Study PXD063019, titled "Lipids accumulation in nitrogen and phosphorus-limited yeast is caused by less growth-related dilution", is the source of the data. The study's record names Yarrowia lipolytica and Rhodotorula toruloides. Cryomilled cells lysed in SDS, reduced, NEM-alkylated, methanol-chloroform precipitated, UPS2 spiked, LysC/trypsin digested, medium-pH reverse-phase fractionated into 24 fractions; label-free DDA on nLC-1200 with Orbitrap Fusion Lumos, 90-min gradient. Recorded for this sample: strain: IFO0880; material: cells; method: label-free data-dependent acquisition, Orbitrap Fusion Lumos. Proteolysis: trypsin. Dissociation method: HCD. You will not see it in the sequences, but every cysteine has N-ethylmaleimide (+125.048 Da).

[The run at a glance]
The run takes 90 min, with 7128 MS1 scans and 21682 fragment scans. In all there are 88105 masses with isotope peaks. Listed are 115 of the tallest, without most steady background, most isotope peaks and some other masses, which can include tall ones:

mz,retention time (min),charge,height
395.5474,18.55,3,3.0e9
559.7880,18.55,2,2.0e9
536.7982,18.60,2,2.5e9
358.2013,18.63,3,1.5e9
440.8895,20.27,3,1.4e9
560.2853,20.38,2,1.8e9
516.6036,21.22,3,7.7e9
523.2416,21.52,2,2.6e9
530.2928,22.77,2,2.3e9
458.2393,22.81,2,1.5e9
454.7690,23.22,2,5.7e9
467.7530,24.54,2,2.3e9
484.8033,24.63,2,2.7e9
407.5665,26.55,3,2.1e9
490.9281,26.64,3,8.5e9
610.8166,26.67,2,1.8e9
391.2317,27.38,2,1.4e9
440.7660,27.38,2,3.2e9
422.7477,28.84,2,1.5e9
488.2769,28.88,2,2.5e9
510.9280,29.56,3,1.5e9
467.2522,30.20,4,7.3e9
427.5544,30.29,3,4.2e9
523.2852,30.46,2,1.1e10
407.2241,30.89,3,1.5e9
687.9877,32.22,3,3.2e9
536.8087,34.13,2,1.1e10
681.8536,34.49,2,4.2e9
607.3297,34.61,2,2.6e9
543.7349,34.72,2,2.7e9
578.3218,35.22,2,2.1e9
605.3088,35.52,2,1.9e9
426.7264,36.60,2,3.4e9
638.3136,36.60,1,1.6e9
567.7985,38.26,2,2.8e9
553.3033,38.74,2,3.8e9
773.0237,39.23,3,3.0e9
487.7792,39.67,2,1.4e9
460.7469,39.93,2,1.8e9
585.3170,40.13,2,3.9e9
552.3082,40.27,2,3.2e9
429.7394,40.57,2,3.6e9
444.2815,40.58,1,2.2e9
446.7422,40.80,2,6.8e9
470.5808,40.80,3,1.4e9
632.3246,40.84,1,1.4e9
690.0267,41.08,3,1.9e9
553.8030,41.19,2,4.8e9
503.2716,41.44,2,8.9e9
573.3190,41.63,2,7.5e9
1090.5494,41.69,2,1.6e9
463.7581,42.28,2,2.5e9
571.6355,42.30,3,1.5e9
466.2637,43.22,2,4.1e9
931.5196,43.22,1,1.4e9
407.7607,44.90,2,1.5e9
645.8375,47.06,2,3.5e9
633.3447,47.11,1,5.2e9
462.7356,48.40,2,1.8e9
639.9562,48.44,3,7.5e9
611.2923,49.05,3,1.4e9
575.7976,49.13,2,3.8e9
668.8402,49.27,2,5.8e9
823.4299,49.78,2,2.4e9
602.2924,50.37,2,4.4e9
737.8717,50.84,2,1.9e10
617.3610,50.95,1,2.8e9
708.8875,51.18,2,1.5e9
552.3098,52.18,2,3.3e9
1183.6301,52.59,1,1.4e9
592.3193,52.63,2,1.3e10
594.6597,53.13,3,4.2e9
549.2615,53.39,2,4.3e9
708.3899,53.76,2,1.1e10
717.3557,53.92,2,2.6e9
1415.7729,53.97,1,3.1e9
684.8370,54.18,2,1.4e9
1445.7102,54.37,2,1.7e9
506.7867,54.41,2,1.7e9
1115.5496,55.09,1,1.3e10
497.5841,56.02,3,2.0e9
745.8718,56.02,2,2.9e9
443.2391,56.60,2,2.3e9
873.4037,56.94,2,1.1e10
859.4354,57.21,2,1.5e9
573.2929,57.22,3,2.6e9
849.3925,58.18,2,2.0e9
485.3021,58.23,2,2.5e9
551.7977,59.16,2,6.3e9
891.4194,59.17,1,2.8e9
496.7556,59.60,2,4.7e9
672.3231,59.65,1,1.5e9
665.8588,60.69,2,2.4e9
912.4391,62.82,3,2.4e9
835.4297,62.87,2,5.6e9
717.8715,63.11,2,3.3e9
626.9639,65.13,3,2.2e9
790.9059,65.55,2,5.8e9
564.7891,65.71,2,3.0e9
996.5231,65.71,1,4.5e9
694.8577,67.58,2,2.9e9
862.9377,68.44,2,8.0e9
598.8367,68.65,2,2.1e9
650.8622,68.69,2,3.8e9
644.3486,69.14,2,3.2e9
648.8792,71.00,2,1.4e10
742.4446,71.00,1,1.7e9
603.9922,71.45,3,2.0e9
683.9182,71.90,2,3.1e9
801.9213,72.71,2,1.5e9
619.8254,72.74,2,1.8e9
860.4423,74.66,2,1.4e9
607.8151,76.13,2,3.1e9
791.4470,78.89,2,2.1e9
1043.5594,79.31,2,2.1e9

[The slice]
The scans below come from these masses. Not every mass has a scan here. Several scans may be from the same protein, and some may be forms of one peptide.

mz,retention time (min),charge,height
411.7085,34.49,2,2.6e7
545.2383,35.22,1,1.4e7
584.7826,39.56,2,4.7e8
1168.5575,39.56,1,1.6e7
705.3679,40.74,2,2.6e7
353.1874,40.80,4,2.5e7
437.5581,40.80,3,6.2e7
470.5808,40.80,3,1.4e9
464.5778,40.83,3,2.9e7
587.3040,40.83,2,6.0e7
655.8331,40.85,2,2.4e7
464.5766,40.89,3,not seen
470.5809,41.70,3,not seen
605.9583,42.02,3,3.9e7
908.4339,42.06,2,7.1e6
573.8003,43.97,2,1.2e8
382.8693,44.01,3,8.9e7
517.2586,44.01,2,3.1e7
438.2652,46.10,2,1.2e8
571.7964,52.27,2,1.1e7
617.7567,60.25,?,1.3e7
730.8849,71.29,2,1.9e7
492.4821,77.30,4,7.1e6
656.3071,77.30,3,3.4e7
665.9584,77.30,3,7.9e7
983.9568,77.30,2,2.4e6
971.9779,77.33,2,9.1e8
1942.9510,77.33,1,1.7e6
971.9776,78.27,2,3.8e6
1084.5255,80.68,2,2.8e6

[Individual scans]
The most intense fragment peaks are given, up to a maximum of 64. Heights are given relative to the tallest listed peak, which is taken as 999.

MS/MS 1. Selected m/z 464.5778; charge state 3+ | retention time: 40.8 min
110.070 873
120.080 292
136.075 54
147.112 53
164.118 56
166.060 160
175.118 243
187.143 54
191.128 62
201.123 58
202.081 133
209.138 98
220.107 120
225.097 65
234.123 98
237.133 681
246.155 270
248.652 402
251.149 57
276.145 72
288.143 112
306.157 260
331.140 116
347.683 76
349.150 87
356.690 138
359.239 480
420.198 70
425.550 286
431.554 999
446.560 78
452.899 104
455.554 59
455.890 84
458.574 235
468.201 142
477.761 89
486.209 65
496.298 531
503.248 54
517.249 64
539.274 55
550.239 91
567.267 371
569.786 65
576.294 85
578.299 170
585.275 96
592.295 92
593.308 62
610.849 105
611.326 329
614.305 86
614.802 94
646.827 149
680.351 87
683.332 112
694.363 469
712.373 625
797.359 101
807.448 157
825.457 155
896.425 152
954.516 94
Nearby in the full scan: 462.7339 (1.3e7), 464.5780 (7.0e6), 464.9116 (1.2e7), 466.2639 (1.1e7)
Interpreted peaks: no assignments
Possible identities: unknown

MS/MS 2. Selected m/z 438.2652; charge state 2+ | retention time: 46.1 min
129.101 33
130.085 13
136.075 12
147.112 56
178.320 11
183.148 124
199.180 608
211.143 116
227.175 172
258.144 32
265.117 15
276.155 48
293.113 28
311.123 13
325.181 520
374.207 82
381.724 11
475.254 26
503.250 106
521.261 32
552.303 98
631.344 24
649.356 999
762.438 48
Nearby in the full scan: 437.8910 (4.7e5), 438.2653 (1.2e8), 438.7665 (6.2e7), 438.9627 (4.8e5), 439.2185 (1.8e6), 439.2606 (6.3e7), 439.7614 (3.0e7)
Interpreted peaks: 147.11 [y1 +K]; 276.16 [y2 +E]; 552.30 [y4 +IY]; 649.36 [y5 +P]; 325.18 [y5++]; 762.44 [y6 +L]; 381.72 [y6++]; 227.18 [b2 +IL]; 129.10 [y1-H2O]; 130.09 [y1-NH3]; 258.14 [y2-H2O]; 631.34 [y5-H2O]; 199.18 [a2]; 183.15 [internal LP-CO]; 211.14 [internal LP]; 265.12 [internal YE-CO]; 293.11 [internal YE]; 374.21 [internal PIY]; 503.25 [internal PIYE]; 136.08 [imm(Y)]
Possible identities:
#1 ILPIYEK (70%)
#2 IIPLYEK (10%)
#3 another sequence or form (20%)
I/L variants: identical fragment masses.
Protein: Aminopeptidase (FGENESH: predicted gene_1.624, A0A0K3C7F8), if the peptide is right

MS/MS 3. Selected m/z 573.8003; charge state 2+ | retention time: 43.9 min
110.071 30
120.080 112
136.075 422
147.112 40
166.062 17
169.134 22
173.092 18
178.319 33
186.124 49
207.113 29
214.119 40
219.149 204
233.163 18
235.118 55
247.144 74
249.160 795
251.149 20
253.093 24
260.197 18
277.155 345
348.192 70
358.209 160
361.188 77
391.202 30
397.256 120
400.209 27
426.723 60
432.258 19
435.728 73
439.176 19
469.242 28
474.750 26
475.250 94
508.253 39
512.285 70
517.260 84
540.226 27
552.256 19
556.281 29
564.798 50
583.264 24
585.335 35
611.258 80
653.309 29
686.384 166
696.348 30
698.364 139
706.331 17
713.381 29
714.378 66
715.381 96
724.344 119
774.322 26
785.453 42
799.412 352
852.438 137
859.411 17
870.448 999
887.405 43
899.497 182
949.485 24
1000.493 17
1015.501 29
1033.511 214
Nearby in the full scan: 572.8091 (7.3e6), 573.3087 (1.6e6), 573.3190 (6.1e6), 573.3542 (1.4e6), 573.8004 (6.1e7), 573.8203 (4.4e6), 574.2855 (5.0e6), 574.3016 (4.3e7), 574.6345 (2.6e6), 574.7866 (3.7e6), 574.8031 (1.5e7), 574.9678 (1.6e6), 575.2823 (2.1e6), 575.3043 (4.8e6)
Interpreted peaks: 147.11 [y1 +K]; 260.20 [y2 +I]; 397.26 [y3 +H]; 512.29 [y4 +D]; 698.36 [y5 +W]; 799.41 [y6 +T]; 400.21 [y6++]; 870.45 [y7 +A]; 435.73 [y7++]; 1033.51 [y8 +Y]; 517.26 [y8++]; 277.16 [b2 +LY]; 348.19 [b3 +A]; 887.41 [b7]; 1000.49 [b8 +I]; 391.20 [y6-H2O++]; 852.44 [y7-H2O]; 426.72 [y7-H2O++]; 1015.50 [y8-H2O]; 508.25 [y8-H2O++]; 249.16 [a2]; 859.41 [a7]; 564.80 [precursor-H2O++]; 173.09 [internal AT]; 251.15 [internal HI]; 253.09 [internal DH]; 439.18 [internal WDH]; 552.26 [internal WDHI]; 110.07 [imm(H)]; 136.08 [imm(Y)]
Possible identities:
#1 LYATWDHIK (99%)
Protein: Aminopeptidase (FGENESH: predicted gene_1.624, A0A0K3C7F8)
Probably mixed in: FVNVTVQPGGK [z=2] - 247.14 [b2]; 358.21 [y4]; 361.19 [b3]; 585.34 [y6]; 686.38 [y7]; 785.45 [y8]; 899.50 [y9]

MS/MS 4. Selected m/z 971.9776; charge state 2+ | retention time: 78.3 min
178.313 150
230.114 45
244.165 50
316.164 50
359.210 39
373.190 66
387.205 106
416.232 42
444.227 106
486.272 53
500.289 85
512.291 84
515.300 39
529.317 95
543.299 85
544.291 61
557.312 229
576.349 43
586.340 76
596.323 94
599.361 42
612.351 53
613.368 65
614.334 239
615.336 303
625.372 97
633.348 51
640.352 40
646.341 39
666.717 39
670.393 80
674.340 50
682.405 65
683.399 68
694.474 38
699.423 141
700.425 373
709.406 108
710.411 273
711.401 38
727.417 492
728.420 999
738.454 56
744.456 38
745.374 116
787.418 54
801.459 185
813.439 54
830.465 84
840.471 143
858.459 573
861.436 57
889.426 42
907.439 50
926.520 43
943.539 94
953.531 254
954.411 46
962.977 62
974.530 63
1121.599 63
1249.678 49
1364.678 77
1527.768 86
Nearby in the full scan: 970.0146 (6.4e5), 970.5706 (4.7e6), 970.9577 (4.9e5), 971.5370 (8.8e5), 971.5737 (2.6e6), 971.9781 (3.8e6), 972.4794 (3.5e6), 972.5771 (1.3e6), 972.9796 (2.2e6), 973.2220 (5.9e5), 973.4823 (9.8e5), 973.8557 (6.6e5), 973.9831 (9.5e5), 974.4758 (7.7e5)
Interpreted peaks: 646.34 [y6]; 861.44 [y8 +SQ]; 974.53 [y9 +L]; 1121.60 [y10 +F]; 1249.68 [y11 +Q]; 1364.68 [y12 +D]; 1527.77 [y13 +Y]; 230.11 [b2 +QT]; 674.34 [y12-NH3++]; 962.98 [precursor-H2O++]
Possible identities:
#1 QTSVYDQFLSQGLDSVR (90%)
Protein: Aminopeptidase (FGENESH: predicted gene_1.624, A0A0K3C7F8)

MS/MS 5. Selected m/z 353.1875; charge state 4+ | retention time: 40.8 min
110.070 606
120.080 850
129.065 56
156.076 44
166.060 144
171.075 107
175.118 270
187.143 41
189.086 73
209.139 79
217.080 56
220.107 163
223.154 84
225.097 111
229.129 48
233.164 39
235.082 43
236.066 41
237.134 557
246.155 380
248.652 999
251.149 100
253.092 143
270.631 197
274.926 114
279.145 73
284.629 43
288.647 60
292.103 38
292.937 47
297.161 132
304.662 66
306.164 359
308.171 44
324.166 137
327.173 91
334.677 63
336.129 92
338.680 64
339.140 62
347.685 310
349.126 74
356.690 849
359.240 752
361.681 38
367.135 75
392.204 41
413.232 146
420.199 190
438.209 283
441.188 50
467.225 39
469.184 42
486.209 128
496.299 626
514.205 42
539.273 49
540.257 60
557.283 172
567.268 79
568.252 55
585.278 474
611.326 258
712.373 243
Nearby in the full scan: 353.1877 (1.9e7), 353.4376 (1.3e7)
Interpreted peaks: 175.12 [y1 +R]; 246.16 [y2 +A]; 359.24 [y3 +L]; 496.30 [y4 +H]; 248.65 [y4++]; 611.33 [y5 +D]; 306.16 [y5++]; 712.37 [y6 +T]; 356.69 [y6++]; 413.23 [y7++ +I]; 237.13 [b2 +VH]; 324.17 [b3 +S]; 438.21 [b4 +N]; 585.28 [b5 +F]; 229.13 [y2-NH3]; 297.16 [y5-H2O++]; 347.69 [y6-H2O++]; 420.20 [b4-H2O]; 567.27 [b5-H2O]; 568.25 [b5-NH3]; 284.63 [b5-NH3++]; 209.14 [a2]; 557.28 [a5]; 189.09 [internal TD-CO]; 217.08 [internal TD]; 223.15 [internal HL-CO]; 225.10 [internal HS]; 251.15 [internal HL]; 253.09 [internal DH]; 339.14 [internal HSN]; 467.23 [internal ITDH]; 486.21 [internal HSNF]; 110.07 [imm(H)]; 120.08 [imm(F)]
Possible identities:
#1 VHSNFITDHLAR (99%)
Protein: Aminopeptidase (FGENESH: predicted gene_1.624, A0A0K3C7F8)

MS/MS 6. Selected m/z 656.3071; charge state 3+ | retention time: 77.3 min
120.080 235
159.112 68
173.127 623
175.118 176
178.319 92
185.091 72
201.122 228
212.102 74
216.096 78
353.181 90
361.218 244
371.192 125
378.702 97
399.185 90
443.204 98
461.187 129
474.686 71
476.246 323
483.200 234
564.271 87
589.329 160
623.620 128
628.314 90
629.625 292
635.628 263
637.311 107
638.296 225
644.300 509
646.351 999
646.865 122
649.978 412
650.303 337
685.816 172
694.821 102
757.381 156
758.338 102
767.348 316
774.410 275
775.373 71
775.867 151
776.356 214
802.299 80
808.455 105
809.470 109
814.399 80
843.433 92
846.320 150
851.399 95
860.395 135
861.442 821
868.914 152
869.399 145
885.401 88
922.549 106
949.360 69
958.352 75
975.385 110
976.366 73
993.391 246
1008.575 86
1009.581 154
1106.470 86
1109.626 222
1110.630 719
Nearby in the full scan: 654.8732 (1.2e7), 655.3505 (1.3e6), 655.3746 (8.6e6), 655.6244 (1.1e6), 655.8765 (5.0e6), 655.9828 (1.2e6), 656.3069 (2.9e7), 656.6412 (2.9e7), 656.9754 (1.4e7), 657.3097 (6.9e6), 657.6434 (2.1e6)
Interpreted peaks: 175.12 [y1 +R]; 361.22 [y3 +SV]; 476.25 [y4 +D]; 589.33 [y5 +L]; 646.35 [y6 +G]; 774.41 [y7 +Q]; 861.44 [y8 +S]; 694.82 [y12++]; 776.36 [y13++ +Y]; 869.40 [y15++ +SV]; 846.32 [b7]; 993.39 [b8 +F]; 1106.47 [b9 +L]; 757.38 [y7-NH3]; 378.70 [y7-H2O++]; 843.43 [y8-H2O]; 685.82 [y12-H2O++]; 767.35 [y13-H2O++]; 860.40 [y15-H2O++]; 212.10 [b2-H2O]; 399.19 [b4-NH3]; 975.39 [b8-H2O]; 976.37 [b8-NH3]; 650.30 [precursor-H2O+++]; 173.13 [internal LS-CO]; 201.12 [internal LS]; 216.10 [internal SQ]; 120.08 [imm(F)]
Possible identities:
#1 QTSVYDQFLSQGLDSVR, carrying an aluminium ion in place of three protons (+23.958 Da) at an undetermined site (90%)
Protein: Aminopeptidase (FGENESH: predicted gene_1.624, A0A0K3C7F8)

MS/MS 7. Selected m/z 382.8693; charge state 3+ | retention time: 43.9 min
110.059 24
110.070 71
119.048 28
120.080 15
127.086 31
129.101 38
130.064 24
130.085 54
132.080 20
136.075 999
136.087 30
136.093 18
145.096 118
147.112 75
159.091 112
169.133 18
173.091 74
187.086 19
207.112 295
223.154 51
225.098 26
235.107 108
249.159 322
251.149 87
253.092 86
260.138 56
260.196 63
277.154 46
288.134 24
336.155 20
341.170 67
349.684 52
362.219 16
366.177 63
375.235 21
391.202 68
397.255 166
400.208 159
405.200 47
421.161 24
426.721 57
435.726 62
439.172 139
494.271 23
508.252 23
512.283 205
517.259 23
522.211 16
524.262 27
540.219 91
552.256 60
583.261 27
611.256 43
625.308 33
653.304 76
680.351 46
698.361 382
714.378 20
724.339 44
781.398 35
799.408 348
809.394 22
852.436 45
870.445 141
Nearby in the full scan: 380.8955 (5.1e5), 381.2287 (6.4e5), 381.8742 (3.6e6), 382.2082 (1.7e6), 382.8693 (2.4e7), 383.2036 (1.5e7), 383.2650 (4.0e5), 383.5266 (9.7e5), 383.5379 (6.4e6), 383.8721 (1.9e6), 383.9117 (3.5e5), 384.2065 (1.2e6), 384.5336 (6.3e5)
The same neutral mass as scan 3, at another charge and at about the same time. Shared peaks include that scan's y3, y4, y5, y6, y6++, y7, y7++ and y8++.
Interpreted peaks: 147.11 [y1 +K]; 260.20 [y2 +I]; 397.26 [y3 +H]; 512.28 [y4 +D]; 698.36 [y5 +W]; 349.68 [y5++]; 799.41 [y6 +T]; 400.21 [y6++]; 870.45 [y7 +A]; 435.73 [y7++]; 517.26 [y8++ +Y]; 277.15 [b2 +LY]; 129.10 [y1-H2O]; 130.09 [y1-NH3]; 494.27 [y4-H2O]; 680.35 [y5-H2O]; 341.17 [y5-NH3++]; 781.40 [y6-H2O]; 391.20 [y6-H2O++]; 852.44 [y7-H2O]; 426.72 [y7-H2O++]; 508.25 [y8-H2O++]; 249.16 [a2]; 145.10 [internal AT-CO]; 173.09 [internal AT]; 207.11 [internal YA-CO]; 223.15 [internal HI-CO]; 225.10 [internal DH-CO]; 235.11 [internal YA]; 251.15 [internal HI]; 253.09 [internal DH]; 260.14 [internal TW-CO]; 288.13 [internal TW]; 336.16 [internal YAT]; 366.18 [internal DHI]; 439.17 [internal WDH]; 540.22 [internal TWDH]; 552.26 [internal WDHI]; 110.07 [imm(H)]; 136.08 [imm(Y)]; 159.09 [imm(W)]
Possible identities:
#1 LYATWDHIK (99%)
Protein: Aminopeptidase (FGENESH: predicted gene_1.624, A0A0K3C7F8)

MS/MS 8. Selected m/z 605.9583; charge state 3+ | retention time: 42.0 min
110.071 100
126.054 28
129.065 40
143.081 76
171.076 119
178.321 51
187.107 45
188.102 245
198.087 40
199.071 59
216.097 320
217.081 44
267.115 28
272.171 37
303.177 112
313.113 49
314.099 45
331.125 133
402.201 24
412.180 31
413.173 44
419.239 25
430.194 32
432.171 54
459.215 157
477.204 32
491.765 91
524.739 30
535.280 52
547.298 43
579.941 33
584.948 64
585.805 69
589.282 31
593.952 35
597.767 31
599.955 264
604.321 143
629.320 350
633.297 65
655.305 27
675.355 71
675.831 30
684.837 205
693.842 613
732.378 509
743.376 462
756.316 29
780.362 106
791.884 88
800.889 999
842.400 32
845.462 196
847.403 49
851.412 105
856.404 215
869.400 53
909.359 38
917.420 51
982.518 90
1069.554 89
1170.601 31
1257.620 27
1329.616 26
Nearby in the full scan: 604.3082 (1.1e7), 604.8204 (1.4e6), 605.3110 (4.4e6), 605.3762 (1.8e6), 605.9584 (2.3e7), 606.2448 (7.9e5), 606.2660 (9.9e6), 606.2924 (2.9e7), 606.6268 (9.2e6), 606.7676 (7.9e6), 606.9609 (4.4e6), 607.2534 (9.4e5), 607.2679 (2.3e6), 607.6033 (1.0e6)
Interpreted peaks: 272.17 [y2 +PR]; 419.24 [y3 +F]; 547.30 [y5 +GA]; 604.32 [y6 +G]; 675.36 [y7 +A]; 732.38 [y8 +G]; 845.46 [y9 +L]; 982.52 [y10 +H]; 491.77 [y10++]; 1069.55 [y11 +S]; 535.28 [y11++]; 1170.60 [y12 +T]; 585.81 [y12++]; 629.32 [y13++ +S]; 693.84 [y14++ +E]; 743.38 [y15++ +V]; 800.89 [y16++ +D]; 851.41 [y17++ +T]; 216.10 [b2 +NT]; 331.13 [b3 +D]; 430.19 [b4 +V]; 684.84 [y14-H2O++]; 791.88 [y16-H2O++]; 842.40 [y17-H2O++]; 198.09 [b2-H2O]; 199.07 [b2-NH3]; 313.11 [b3-H2O]; 314.10 [b3-NH3]; 412.18 [b4-H2O]; 477.20 [b9-H2O++]; 597.77 [b12-H2O++]; 188.10 [a2]; 402.20 [a4]; 599.96 [precursor-H2O+++]; 129.07 [internal GA]; 217.08 [internal TD]; 110.07 [imm(H)]
Possible identities:
#1 NTDVESTSHLGAGGAFPR (99%)
Protein: Aminopeptidase (FGENESH: predicted gene_1.624, A0A0K3C7F8)

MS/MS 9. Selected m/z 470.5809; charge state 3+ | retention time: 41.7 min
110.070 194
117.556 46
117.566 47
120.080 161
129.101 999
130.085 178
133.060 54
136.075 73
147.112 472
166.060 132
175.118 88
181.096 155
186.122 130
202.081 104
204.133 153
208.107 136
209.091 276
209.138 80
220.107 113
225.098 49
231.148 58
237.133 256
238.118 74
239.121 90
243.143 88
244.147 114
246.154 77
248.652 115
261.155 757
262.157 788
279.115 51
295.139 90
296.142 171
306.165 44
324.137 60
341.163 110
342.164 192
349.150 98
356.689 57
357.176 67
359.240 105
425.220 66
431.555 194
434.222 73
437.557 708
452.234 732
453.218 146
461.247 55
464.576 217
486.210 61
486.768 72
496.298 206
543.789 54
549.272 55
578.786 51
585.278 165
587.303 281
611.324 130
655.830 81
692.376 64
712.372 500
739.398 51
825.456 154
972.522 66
The same neutral mass as scan 5, in a different charge state. Shared peaks include that scan's y2, y3, y4, y4++, y5, y5++, y6 and y6++.
Interpreted peaks: 175.12 [y1 +R]; 246.15 [y2 +A]; 359.24 [y3 +L]; 496.30 [y4 +H]; 248.65 [y4++]; 611.32 [y5 +D]; 306.17 [y5++]; 712.37 [y6 +T]; 356.69 [y6++]; 825.46 [y7 +I]; 972.52 [y8 +F]; 486.77 [y8++]; 543.79 [y9++ +N]; 587.30 [y10++ +S]; 655.83 [y11++ +H]; 437.56 [y11+++]; 237.13 [b2 +VH]; 585.28 [b5 +SNF]; 578.79 [y10-NH3++]; 209.14 [a2]; 464.58 [precursor-H2O+++]; 349.15 [internal SNF]; 486.21 [internal HSNF]; 110.07 [imm(H)]; 120.08 [imm(F)]
Possible identities:
#1 VHSNFITDHLAR (99%)
Protein: Aminopeptidase (FGENESH: predicted gene_1.624, A0A0K3C7F8)

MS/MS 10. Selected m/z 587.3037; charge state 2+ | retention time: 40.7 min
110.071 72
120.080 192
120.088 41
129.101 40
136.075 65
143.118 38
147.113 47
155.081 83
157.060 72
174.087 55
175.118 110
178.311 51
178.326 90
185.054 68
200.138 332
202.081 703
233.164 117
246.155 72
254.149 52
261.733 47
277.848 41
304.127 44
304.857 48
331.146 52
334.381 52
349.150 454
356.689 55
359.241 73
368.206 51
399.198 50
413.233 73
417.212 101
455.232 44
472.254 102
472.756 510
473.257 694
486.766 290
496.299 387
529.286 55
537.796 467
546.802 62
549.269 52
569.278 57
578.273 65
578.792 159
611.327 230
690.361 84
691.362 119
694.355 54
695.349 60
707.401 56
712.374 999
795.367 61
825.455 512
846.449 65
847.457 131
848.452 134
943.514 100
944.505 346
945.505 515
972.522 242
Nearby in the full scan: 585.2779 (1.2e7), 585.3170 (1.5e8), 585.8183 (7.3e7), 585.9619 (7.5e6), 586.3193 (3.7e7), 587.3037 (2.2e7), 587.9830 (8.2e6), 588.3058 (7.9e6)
Against scan 9, this peptide measures about 236.13 Da lighter. The peaks in common include that scan's y3, y4, y5, y6, y6++, y7, y8 and y8++. Moved by the same mass: that scan's b5 to 349.15 (b3 here).
Interpreted peaks: 175.12 [y1 +R]; 246.16 [y2 +A]; 359.24 [y3 +L]; 496.30 [y4 +H]; 611.33 [y5 +D]; 712.37 [y6 +T]; 356.69 [y6++]; 825.46 [y7 +I]; 413.23 [y7++]; 972.52 [y8 +F]; 486.77 [y8++]; 202.08 [b2 +SN]; 349.15 [b3 +F]; 694.36 [y6-H2O]; 695.35 [y6-NH3]; 185.05 [b2-NH3]; 174.09 [a2]; 578.79 [precursor-NH3++]; 110.07 [imm(H)]; 120.08 [imm(F)]
Possible identities:
#1 SNFITDHLAR (99%)
Protein: Aminopeptidase (FGENESH: predicted gene_1.624, A0A0K3C7F8)

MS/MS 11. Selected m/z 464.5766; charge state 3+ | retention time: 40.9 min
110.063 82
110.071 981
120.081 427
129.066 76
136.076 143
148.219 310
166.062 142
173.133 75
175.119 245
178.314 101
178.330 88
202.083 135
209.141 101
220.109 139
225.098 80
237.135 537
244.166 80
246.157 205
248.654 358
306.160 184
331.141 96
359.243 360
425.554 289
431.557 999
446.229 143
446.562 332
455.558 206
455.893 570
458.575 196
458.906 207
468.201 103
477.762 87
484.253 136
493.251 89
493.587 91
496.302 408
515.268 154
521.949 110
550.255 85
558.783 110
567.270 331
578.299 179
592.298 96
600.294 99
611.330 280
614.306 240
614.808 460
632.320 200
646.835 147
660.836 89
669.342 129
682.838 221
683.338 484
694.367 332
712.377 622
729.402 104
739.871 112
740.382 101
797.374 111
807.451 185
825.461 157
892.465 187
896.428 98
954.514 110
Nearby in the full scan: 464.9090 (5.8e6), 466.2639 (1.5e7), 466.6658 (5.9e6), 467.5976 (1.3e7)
Interpreted peaks: no assignments
Possible identities: unassigned

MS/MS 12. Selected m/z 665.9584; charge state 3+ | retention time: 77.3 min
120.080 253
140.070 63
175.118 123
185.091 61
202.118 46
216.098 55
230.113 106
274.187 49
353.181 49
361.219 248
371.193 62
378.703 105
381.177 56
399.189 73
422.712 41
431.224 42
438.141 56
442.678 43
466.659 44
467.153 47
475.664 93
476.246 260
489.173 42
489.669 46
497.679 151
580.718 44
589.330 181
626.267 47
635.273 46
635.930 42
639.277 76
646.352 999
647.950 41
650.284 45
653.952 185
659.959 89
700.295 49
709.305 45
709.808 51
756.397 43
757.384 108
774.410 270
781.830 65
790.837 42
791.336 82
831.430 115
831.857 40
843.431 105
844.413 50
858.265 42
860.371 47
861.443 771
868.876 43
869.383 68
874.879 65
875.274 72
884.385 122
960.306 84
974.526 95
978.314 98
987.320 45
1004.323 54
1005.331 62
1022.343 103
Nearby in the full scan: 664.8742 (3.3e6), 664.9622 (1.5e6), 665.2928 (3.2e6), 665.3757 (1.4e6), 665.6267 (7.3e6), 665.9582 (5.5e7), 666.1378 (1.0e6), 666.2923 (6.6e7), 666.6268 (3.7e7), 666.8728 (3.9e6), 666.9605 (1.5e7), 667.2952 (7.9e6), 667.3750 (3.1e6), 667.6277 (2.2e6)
Against scan 4, this peptide measures about 52.91 Da heavier. Recurring here: scan 4's b2, y6, y8 and y9.
Interpreted peaks: 175.12 [y1 +R]; 274.19 [y2 +V]; 361.22 [y3 +S]; 476.25 [y4 +D]; 589.33 [y5 +L]; 646.35 [y6 +G]; 774.41 [y7 +Q]; 861.44 [y8 +S]; 431.22 [y8++]; 974.53 [y9 +L]; 709.31 [y12++ +D[+52.9115]QF]; 790.84 [y13++ +Y]; 230.11 [b2 +QT]; 875.27 [b7]; 1022.34 [b8 +F]; 756.40 [y7-H2O]; 757.38 [y7-NH3]; 378.70 [y7-H2O++]; 843.43 [y8-H2O]; 844.41 [y8-NH3]; 422.71 [y8-NH3++]; 700.30 [y12-H2O++]; 781.83 [y13-H2O++]; 831.86 [y14-NH3++]; 874.88 [y15-H2O++]; 399.19 [b4-NH3]; 1004.32 [b8-H2O]; 202.12 [a2]; 659.96 [precursor-H2O+++]; 216.10 [internal SQ]; 120.08 [imm(F)]; 709.81 [y12++ isotope]; 1005.33 [b8-H2O isotope]
Possible identities:
#1 QTSVYDQFLSQGLDSVR with an iron(III) ion in place of three protons (+52.911 Da) (unlocalised) (90%)
Protein: Aminopeptidase (FGENESH: predicted gene_1.624, A0A0K3C7F8)

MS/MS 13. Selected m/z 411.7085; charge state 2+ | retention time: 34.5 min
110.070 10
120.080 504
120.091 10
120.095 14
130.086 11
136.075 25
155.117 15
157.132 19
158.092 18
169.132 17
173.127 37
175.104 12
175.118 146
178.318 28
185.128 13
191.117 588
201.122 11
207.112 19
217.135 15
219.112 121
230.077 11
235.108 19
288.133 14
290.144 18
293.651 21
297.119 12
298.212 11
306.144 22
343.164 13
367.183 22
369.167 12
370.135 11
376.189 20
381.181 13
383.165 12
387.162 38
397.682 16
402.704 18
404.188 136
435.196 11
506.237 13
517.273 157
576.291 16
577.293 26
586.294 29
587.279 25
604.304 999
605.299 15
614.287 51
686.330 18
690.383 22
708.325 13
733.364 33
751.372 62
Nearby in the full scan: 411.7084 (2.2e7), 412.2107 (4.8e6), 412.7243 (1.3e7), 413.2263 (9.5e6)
Interpreted peaks: 175.12 [y1 +R]; 290.14 [y2 +D]; 404.19 [y3 +N]; 517.27 [y4 +L]; 604.30 [y5 +S]; 751.37 [y6 +F]; 376.19 [y6++]; 219.11 [b2 +AF]; 306.14 [b3 +S]; 158.09 [y1-NH3]; 387.16 [y3-NH3]; 586.29 [y5-H2O]; 587.28 [y5-NH3]; 293.65 [y5-H2O++]; 733.36 [y6-H2O]; 367.18 [y6-H2O++]; 288.13 [b3-H2O]; 191.12 [a2]; 402.70 [precursor-H2O++]; 173.13 [internal SL-CO]; 201.12 [internal SL]; 207.11 [internal FS-CO]; 230.08 [internal ND]; 235.11 [internal FS]; 120.08 [imm(F)]
Possible identities:
#1 AFSLNDR (99%)
Protein: Aminopeptidase (FGENESH: predicted gene_1.624, A0A0K3C7F8)

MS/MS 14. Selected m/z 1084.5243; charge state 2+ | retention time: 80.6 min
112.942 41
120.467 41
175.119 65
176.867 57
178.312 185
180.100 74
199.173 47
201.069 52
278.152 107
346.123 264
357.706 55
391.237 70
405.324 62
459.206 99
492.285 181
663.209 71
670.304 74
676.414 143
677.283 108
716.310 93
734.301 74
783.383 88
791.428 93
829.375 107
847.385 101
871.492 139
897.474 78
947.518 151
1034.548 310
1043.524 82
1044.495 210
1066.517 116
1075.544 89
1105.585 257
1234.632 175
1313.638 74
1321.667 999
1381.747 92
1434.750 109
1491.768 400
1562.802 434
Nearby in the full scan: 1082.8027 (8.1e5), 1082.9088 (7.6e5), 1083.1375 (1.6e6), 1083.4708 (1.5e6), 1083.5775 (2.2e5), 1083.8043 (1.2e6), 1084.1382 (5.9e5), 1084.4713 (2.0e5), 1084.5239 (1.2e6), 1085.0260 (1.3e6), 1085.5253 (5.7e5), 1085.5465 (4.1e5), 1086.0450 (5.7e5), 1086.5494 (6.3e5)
Interpreted peaks: 278.15 [y2 +MK]; 391.24 [y3 +L]; 492.29 [y4 +T]; 676.41 [y6 +AL]; 791.43 [y7 +D]; 947.52 [y9 +GV]; 1034.55 [y10 +S]; 1105.59 [y11 +A]; 1234.63 [y12 +E]; 1321.67 [y13 +S]; 1434.75 [y14 +I]; 1491.77 [y15 +G]; 1562.80 [y16 +A]; 346.12 [b3 +TED]; 459.21 [b4 +L]; 677.28 [b6 +M[+15.9949]A]; 734.30 [b7 +G]; 847.39 [b8 +I]; 670.30 [b7-CH4SO]; 783.38 [b8-CH4SO]; 829.38 [b8-H2O]
Possible identities:
#1 TEDLM[+15.9949]AGISEASGVDALTLMK (99%)
Protein: Aminopeptidase (FGENESH: predicted gene_1.624, A0A0K3C7F8)

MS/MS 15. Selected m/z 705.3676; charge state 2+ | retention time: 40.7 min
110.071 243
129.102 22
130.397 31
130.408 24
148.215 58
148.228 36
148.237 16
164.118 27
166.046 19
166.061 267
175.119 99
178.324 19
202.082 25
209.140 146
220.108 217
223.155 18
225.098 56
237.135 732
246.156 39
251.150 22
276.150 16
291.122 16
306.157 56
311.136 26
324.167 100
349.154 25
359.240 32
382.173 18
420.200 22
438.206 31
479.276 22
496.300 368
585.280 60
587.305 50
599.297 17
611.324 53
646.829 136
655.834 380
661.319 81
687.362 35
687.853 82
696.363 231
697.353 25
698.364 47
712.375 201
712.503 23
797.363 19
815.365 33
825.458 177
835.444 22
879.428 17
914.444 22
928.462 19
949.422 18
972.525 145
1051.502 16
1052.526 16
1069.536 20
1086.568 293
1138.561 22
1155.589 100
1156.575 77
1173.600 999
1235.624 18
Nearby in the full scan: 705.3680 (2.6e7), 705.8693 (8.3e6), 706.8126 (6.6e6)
Same neutral mass as scan 9, at another charge. Shared peaks include scan 9's y3, y4, y5, y6, y7, y8, y10++ and y11++.
Interpreted peaks: 175.12 [y1 +R]; 246.16 [y2 +A]; 359.24 [y3 +L]; 496.30 [y4 +H]; 611.32 [y5 +D]; 712.38 [y6 +T]; 825.46 [y7 +I]; 972.53 [y8 +F]; 1086.57 [y9 +N]; 1173.60 [y10 +S]; 587.31 [y10++]; 655.83 [y11++ +H]; 237.14 [b2 +VH]; 324.17 [b3 +S]; 438.21 [b4 +N]; 585.28 [b5 +F]; 698.36 [b6 +I]; 914.44 [b8 +TD]; 1051.50 [b9 +H]; 1235.62 [b11 +LA]; 479.28 [y4-NH3]; 1069.54 [y9-NH3]; 1155.59 [y10-H2O]; 1156.58 [y10-NH3]; 646.83 [y11-H2O++]; 306.16 [b3-H2O]; 420.20 [b4-H2O]; 209.14 [a2]; 696.36 [precursor-H2O++]; 202.08 [internal SN]; 223.16 [internal HL-CO]; 225.10 [internal HS]; 251.15 [internal HL]; 110.07 [imm(H)]
Possible identities:
#1 VHSNFITDHLAR (99%)
Protein: Aminopeptidase (FGENESH: predicted gene_1.624, A0A0K3C7F8)

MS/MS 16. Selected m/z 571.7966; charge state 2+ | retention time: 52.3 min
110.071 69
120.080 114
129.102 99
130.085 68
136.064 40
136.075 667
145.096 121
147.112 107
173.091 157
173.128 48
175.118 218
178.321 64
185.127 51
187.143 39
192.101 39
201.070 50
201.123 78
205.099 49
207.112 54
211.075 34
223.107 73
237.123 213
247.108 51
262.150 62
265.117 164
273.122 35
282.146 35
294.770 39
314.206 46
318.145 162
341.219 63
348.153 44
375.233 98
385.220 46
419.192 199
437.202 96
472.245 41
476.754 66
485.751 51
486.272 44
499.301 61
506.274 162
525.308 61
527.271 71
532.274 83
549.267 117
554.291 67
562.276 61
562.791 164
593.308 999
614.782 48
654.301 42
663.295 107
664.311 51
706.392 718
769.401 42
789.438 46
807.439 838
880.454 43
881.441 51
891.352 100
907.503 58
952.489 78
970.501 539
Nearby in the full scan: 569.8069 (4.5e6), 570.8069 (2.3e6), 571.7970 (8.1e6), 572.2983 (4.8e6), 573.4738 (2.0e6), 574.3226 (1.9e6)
Interpreted peaks: 175.12 [y1 +R]; 262.15 [y2 +S]; 375.23 [y3 +I]; 506.27 [y4 +M]; 593.31 [y5 +S]; 706.39 [y6 +I]; 807.44 [y7 +T]; 970.50 [y8 +Y]; 485.75 [y8++]; 173.09 [b2 +AT]; 437.20 [b4 +YT]; 881.44 [b8]; 952.49 [y8-H2O]; 527.27 [y9-H2O++]; 318.15 [b3-H2O]; 419.19 [b4-H2O]; 532.27 [b5-H2O]; 145.10 [a2]; 562.79 [precursor-H2O++]; 173.13 [internal IS-CO]; 201.12 [internal IS]; 237.12 [internal TY-CO]; 247.11 [internal TY-H2O]; 265.12 [internal TY]; 136.08 [imm(Y)]
Possible identities:
#1 ATYTISMISR (99%)
Protein: Aminopeptidase (FGENESH: predicted gene_1.624, A0A0K3C7F8)

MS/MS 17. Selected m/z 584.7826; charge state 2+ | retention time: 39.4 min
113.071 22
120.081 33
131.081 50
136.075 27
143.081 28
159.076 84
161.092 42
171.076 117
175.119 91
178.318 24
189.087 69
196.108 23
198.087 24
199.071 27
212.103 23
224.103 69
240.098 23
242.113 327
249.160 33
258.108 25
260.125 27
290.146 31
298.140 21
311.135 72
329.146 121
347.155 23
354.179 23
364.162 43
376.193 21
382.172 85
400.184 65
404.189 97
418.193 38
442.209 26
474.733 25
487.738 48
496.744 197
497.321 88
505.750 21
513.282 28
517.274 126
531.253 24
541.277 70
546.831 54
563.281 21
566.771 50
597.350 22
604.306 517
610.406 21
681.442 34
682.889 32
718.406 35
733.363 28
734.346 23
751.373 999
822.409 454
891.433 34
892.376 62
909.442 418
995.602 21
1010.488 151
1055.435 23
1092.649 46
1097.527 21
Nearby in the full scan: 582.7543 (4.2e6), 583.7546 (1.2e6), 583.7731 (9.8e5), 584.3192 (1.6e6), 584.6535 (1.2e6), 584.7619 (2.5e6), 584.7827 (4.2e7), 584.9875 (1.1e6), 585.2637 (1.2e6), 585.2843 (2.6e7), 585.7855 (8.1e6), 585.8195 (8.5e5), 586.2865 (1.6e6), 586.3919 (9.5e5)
Against scan 13, the neutral mass is about 346.15 Da heavier. Recurring here: scan 13's y1, y2, y3, y4, y5, y6 and y6++.
Interpreted peaks: 175.12 [y1 +R]; 290.15 [y2 +D]; 404.19 [y3 +N]; 517.27 [y4 +L]; 604.31 [y5 +S]; 751.37 [y6 +F]; 376.19 [y6++]; 822.41 [y7 +A]; 909.44 [y8 +S]; 1010.49 [y9 +T]; 505.75 [y9++]; 1097.53 [y10 +S]; 159.08 [b2 +AS]; 260.13 [b3 +T]; 347.16 [b4 +S]; 418.19 [b5 +A]; 733.36 [y6-H2O]; 734.35 [y6-NH3]; 891.43 [y8-H2O]; 496.74 [y9-H2O++]; 242.11 [b3-H2O]; 329.15 [b4-H2O]; 400.18 [b5-H2O]; 131.08 [a2]; 161.09 [internal ST-CO]; 171.08 [internal ST-H2O]; 189.09 [internal ST]; 120.08 [imm(F)]
Possible identities:
#1 ASTSAFSLNDR (99%)
Protein: Aminopeptidase (FGENESH: predicted gene_1.624, A0A0K3C7F8)

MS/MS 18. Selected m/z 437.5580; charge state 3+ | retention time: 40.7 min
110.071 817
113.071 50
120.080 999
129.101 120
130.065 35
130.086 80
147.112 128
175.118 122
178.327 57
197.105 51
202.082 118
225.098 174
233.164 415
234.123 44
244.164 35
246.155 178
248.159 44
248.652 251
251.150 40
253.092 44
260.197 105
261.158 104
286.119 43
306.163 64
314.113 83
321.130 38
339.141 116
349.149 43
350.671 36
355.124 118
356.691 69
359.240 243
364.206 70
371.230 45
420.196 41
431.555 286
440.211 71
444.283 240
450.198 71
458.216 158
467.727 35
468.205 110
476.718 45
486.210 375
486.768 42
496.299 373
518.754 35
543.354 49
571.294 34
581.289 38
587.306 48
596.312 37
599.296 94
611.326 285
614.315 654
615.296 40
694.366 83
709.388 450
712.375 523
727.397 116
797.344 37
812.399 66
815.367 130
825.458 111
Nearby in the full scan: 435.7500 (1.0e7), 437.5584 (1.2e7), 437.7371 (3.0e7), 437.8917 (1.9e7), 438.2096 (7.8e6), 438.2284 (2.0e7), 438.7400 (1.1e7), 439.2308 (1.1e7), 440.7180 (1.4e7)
Against scan 15, the neutral mass is about 99.07 Da lighter. The peaks in common include scan 15's y1, y2, y3, y4, y5, y6, y7 and y10++. Shifted by that mass: that scan's b3 to 225.10 (b2 here), b4 to 339.14 (b3 here), b5 to 486.21 (b4 here), b6 to 599.30 (b5 here), b8 to 815.37 (b7 here).
Interpreted peaks: 175.12 [y1 +R]; 246.16 [y2 +A]; 359.24 [y3 +L]; 496.30 [y4 +H]; 248.65 [y4++]; 611.33 [y5 +D]; 306.16 [y5++]; 712.38 [y6 +T]; 356.69 [y6++]; 825.46 [y7 +I]; 486.77 [y8++ +F]; 587.31 [y10++ +SN]; 225.10 [b2 +HS]; 339.14 [b3 +N]; 486.21 [b4 +F]; 599.30 [b5 +I]; 350.67 [b6++ +T]; 815.37 [b7 +D]; 476.72 [b8++ +H]; 694.37 [y6-H2O]; 321.13 [b3-H2O]; 468.21 [b4-H2O]; 581.29 [b5-H2O]; 197.11 [a2]; 458.22 [a4]; 571.29 [a5]; 431.56 [precursor-H2O+++]; 202.08 [internal SN]; 233.16 [internal FI-CO]; 251.15 [internal HL]; 253.09 [internal DH]; 261.16 [internal FI]; 349.15 [internal SNF]; 110.07 [imm(H)]; 120.08 [imm(F)]
Possible identities:
#1 HSNFITDHLAR (99%)
Protein: Aminopeptidase (FGENESH: predicted gene_1.624, A0A0K3C7F8)

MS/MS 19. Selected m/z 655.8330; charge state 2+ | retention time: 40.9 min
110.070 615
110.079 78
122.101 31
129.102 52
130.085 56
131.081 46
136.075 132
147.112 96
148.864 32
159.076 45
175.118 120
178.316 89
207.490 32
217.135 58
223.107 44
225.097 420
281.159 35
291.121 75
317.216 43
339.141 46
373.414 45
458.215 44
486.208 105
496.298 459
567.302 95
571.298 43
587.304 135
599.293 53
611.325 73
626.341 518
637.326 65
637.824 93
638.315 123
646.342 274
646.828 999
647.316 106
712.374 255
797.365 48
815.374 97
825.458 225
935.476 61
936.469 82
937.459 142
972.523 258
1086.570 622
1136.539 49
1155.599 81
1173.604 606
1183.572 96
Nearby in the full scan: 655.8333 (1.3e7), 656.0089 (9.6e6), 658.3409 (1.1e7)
The same neutral mass as scan 18, in a different charge state and at about the same time. Recurring here: that scan's b5, b7, y1, y4, y5, y6, y7 and y10++.
Interpreted peaks: 175.12 [y1 +R]; 496.30 [y4 +HLA]; 611.33 [y5 +D]; 712.37 [y6 +T]; 825.46 [y7 +I]; 972.52 [y8 +F]; 1086.57 [y9 +N]; 1173.60 [y10 +S]; 587.30 [y10++]; 225.10 [b2 +HS]; 339.14 [b3 +N]; 486.21 [b4 +F]; 599.29 [b5 +I]; 815.37 [b7 +TD]; 1136.54 [b10 +HLA]; 1155.60 [y10-H2O]; 458.22 [a4]; 571.30 [a5]; 646.83 [precursor-H2O++]; 647.32 [precursor-NH3++]; 110.07 [imm(H)]
Possible identities:
#1 HSNFITDHLAR (99%)
Protein: Aminopeptidase (FGENESH: predicted gene_1.624, A0A0K3C7F8)

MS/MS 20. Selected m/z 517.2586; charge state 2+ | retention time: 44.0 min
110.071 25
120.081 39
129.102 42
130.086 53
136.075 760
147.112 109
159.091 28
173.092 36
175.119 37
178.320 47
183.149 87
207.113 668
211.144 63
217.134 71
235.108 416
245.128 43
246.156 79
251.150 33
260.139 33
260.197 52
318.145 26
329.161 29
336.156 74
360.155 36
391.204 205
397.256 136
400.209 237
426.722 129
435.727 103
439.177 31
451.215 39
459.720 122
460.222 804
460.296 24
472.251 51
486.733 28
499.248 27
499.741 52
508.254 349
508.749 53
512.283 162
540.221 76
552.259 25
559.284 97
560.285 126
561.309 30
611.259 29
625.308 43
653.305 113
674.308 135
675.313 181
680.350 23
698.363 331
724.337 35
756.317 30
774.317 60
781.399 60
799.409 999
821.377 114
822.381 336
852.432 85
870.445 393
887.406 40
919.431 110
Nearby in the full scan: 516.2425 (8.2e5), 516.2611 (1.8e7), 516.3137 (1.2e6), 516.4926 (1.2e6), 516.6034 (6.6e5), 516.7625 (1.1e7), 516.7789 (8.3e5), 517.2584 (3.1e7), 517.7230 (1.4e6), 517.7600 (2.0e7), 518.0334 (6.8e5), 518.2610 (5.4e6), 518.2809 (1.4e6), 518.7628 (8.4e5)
Relative to scan 3, the neutral mass is about 113.08 Da lighter. Shared peaks include scan 3's y2, y3, y4, y5, y6, y6++, y7 and y7++. Moved by the same mass: that scan's b3 to 235.11 (b2 here), b7 to 774.32 (b6 here), b8 to 887.41 (b7 here).
Interpreted peaks: 147.11 [y1 +K]; 260.20 [y2 +I]; 397.26 [y3 +H]; 512.28 [y4 +D]; 698.36 [y5 +W]; 799.41 [y6 +T]; 400.21 [y6++]; 870.45 [y7 +A]; 435.73 [y7++]; 235.11 [b2 +YA]; 336.16 [b3 +T]; 774.32 [b6 +WDH]; 887.41 [b7 +I]; 129.10 [y1-H2O]; 130.09 [y1-NH3]; 680.35 [y5-H2O]; 781.40 [y6-H2O]; 391.20 [y6-H2O++]; 852.43 [y7-H2O]; 426.72 [y7-H2O++]; 318.15 [b3-H2O]; 756.32 [b6-H2O]; 207.11 [a2]; 508.25 [precursor-H2O++]; 508.75 [precursor-NH3++]; 173.09 [internal AT]; 251.15 [internal HI]; 540.22 [internal TWDH]; 552.26 [internal WDHI]; 110.07 [imm(H)]; 136.08 [imm(Y)]; 159.09 [imm(W)]
Possible identities:
#1 YATWDHIK (99%)
Protein: Aminopeptidase (FGENESH: predicted gene_1.624, A0A0K3C7F8)

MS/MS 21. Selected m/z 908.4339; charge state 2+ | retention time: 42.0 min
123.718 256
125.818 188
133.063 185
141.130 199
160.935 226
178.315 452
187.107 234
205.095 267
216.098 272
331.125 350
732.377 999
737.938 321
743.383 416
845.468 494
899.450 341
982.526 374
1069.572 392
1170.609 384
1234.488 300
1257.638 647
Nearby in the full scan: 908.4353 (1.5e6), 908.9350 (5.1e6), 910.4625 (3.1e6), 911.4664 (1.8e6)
The same neutral mass as scan 8, in a different charge state and at about the same time. Shared peaks include that scan's b2, b3, y8, y9, y10, y11, y12 and y15++.
Interpreted peaks: 732.38 [y8]; 845.47 [y9 +L]; 982.53 [y10 +H]; 1069.57 [y11 +S]; 1170.61 [y12 +T]; 1257.64 [y13 +S]; 743.38 [y15++ +VE]; 216.10 [b2 +NT]; 331.13 [b3 +D]
Possible identities:
#1 NTDVESTSHLGAGGAFPR (90%)
Protein: Aminopeptidase (FGENESH: predicted gene_1.624, A0A0K3C7F8)

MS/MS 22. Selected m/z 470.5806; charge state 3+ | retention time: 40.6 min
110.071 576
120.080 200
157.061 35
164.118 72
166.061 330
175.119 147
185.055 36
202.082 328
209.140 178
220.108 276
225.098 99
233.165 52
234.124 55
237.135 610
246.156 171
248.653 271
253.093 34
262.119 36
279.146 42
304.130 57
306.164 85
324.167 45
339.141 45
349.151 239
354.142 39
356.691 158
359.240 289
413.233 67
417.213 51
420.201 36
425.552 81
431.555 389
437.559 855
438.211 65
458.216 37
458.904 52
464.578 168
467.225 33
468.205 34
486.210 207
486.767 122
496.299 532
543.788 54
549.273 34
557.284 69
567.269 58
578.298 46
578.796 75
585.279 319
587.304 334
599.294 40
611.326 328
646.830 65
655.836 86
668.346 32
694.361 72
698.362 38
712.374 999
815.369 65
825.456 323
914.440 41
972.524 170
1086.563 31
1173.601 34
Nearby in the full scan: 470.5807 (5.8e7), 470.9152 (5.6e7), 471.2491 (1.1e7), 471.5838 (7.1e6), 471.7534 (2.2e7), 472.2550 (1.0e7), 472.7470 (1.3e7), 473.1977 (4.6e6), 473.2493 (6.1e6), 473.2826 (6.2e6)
Same neutral mass as scan 15, at another charge and at about the same time. The peaks in common include that scan's y5, y6, y7, y8, y9, y10, y10++ and y11++.
Interpreted peaks: 175.12 [y1 +R]; 246.16 [y2 +A]; 359.24 [y3 +L]; 496.30 [y4 +H]; 248.65 [y4++]; 611.33 [y5 +D]; 306.16 [y5++]; 712.37 [y6 +T]; 356.69 [y6++]; 825.46 [y7 +I]; 413.23 [y7++]; 972.52 [y8 +F]; 486.77 [y8++]; 1086.56 [y9 +N]; 543.79 [y9++]; 1173.60 [y10 +S]; 587.30 [y10++]; 655.84 [y11++ +H]; 437.56 [y11+++]; 237.14 [b2 +VH]; 324.17 [b3 +S]; 438.21 [b4 +N]; 585.28 [b5 +F]; 698.36 [b6 +I]; 914.44 [b8 +TD]; 694.36 [y6-H2O]; 578.30 [y10-H2O++]; 578.80 [y10-NH3++]; 646.83 [y11-H2O++]; 420.20 [b4-H2O]; 567.27 [b5-H2O]; 209.14 [a2]; 557.28 [a5]; 464.58 [precursor-H2O+++]; 202.08 [internal SN]; 225.10 [internal HS]; 234.12 [internal NF-CO]; 253.09 [internal DH]; 262.12 [internal NF]; 339.14 [internal HSN]; 349.15 [internal SNF]; 354.14 [internal TDH]; 467.23 [internal ITDH]; 486.21 [internal HSNF]; 110.07 [imm(H)]; 120.08 [imm(F)]
Possible identities:
#1 VHSNFITDHLAR (99%)
Protein: Aminopeptidase (FGENESH: predicted gene_1.624, A0A0K3C7F8)

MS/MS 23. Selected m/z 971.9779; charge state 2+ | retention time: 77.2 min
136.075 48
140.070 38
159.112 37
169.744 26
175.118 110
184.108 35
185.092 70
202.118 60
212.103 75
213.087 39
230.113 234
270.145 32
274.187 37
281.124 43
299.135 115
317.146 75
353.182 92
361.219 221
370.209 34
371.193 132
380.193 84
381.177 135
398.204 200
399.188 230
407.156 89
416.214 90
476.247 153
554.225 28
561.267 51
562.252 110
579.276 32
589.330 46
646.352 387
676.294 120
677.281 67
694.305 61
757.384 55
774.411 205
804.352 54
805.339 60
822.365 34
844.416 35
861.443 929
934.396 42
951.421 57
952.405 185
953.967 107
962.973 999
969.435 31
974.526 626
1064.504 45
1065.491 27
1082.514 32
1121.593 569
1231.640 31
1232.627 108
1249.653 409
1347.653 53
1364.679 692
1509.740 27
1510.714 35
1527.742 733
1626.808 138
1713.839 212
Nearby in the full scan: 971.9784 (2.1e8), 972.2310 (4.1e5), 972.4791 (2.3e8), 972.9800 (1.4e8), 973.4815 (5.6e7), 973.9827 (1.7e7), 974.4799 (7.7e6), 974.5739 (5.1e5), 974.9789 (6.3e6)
Same precursor as scan 4. Recurring here: that scan's b2, y6, y8, y9, y10, y11, y12 and y13.
Interpreted peaks: 175.12 [y1 +R]; 274.19 [y2 +V]; 361.22 [y3 +S]; 476.25 [y4 +D]; 589.33 [y5 +L]; 646.35 [y6 +G]; 774.41 [y7 +Q]; 861.44 [y8 +S]; 974.53 [y9 +L]; 1121.59 [y10 +F]; 1249.65 [y11 +Q]; 1364.68 [y12 +D]; 1527.74 [y13 +Y]; 1626.81 [y14 +V]; 1713.84 [y15 +S]; 230.11 [b2 +QT]; 317.15 [b3 +S]; 416.21 [b4 +V]; 579.28 [b5 +Y]; 694.31 [b6 +D]; 822.37 [b7 +Q]; 969.44 [b8 +F]; 1082.51 [b9 +L]; 757.38 [y7-NH3]; 844.42 [y8-NH3]; 1231.64 [y11-H2O]; 1232.63 [y11-NH3]; 1347.65 [y12-NH3]; 1509.74 [y13-H2O]; 1510.71 [y13-NH3]; 212.10 [b2-H2O]; 213.09 [b2-NH3]; 299.14 [b3-H2O]; 398.20 [b4-H2O]; 399.19 [b4-NH3]; 561.27 [b5-H2O]; 562.25 [b5-NH3]; 676.29 [b6-H2O]; 677.28 [b6-NH3]; 804.35 [b7-H2O]; 805.34 [b7-NH3]; 951.42 [b8-H2O]; 952.41 [b8-NH3]; 1064.50 [b9-H2O]; 1065.49 [b9-NH3]; 202.12 [a2]; 962.97 [precursor-H2O++]; 407.16 [internal YDQ]; 554.23 [internal YDQF]; 136.08 [imm(Y)]
Possible identities:
#1 QTSVYDQFLSQGLDSVR (99%)
Protein: Aminopeptidase (FGENESH: predicted gene_1.624, A0A0K3C7F8)

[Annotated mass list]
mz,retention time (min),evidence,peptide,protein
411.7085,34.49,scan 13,AFSLNDR,Aminopeptidase (A0A0K3C7F8)
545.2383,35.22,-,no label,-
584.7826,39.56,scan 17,ASTSAFSLNDR,Aminopeptidase (A0A0K3C7F8)
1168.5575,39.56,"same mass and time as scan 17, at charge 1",ASTSAFSLNDR,Aminopeptidase (A0A0K3C7F8)
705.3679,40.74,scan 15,VHSNFITDHLAR,Aminopeptidase (A0A0K3C7F8)
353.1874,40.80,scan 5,VHSNFITDHLAR,Aminopeptidase (A0A0K3C7F8)
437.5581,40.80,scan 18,HSNFITDHLAR,Aminopeptidase (A0A0K3C7F8)
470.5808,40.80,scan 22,VHSNFITDHLAR,Aminopeptidase (A0A0K3C7F8)
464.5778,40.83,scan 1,no label,-
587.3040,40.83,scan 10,SNFITDHLAR,Aminopeptidase (A0A0K3C7F8)
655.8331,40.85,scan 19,HSNFITDHLAR,Aminopeptidase (A0A0K3C7F8)
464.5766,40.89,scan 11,no label,-
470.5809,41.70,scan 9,VHSNFITDHLAR,Aminopeptidase (A0A0K3C7F8)
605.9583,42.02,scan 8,NTDVESTSHLGAGGAFPR,Aminopeptidase (A0A0K3C7F8)
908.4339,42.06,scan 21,NTDVESTSHLGAGGAFPR,Aminopeptidase (A0A0K3C7F8)
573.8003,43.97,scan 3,LYATWDHIK,Aminopeptidase (A0A0K3C7F8)
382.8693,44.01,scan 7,LYATWDHIK,Aminopeptidase (A0A0K3C7F8)
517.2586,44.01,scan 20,YATWDHIK,Aminopeptidase (A0A0K3C7F8)
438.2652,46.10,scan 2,ILPIYEK (uncertain),"Aminopeptidase (A0A0K3C7F8), if the peptide is right"
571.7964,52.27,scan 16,ATYTISMISR,Aminopeptidase (A0A0K3C7F8)
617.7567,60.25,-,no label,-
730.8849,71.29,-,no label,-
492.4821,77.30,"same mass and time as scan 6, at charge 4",QTSVYDQFLSQGLDSVR with an aluminium ion in place of three protons (+23.958 Da); the site is not settled,Aminopeptidase (A0A0K3C7F8)
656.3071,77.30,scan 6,QTSVYDQFLSQGLDSVR + an aluminium ion in place of three protons (+23.958 Da) (site open),Aminopeptidase (A0A0K3C7F8)
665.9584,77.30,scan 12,"QTSVYDQFLSQGLDSVR and an iron(III) ion in place of three protons (+52.911 Da), position not fixed by the fragments",Aminopeptidase (A0A0K3C7F8)
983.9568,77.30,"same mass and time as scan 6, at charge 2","QTSVYDQFLSQGLDSVR plus an aluminium ion in place of three protons (+23.958 Da), site not determined",Aminopeptidase (A0A0K3C7F8)
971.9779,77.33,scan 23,QTSVYDQFLSQGLDSVR,Aminopeptidase (A0A0K3C7F8)
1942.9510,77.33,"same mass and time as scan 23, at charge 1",QTSVYDQFLSQGLDSVR,Aminopeptidase (A0A0K3C7F8)
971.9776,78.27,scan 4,QTSVYDQFLSQGLDSVR,Aminopeptidase (A0A0K3C7F8)
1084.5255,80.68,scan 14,TEDLM[+15.9949]AGISEASGVDALTLMK,Aminopeptidase (A0A0K3C7F8)

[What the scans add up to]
- Scans 3, 4, 5, 6, 7, 8, 9, 10, 12, 13, 14, 15, 16, 17, 18, 19, 20, 21, 22 and 23: 11 peptides of Aminopeptidase (FGENESH: predicted gene_1.624, A0A0K3C7F8). These scans cover residues 163-172, 180-197, 284-292, 412-423, 492-512, 624-634 and 898-914 of its 938 residues. Scan 2 may belong here too.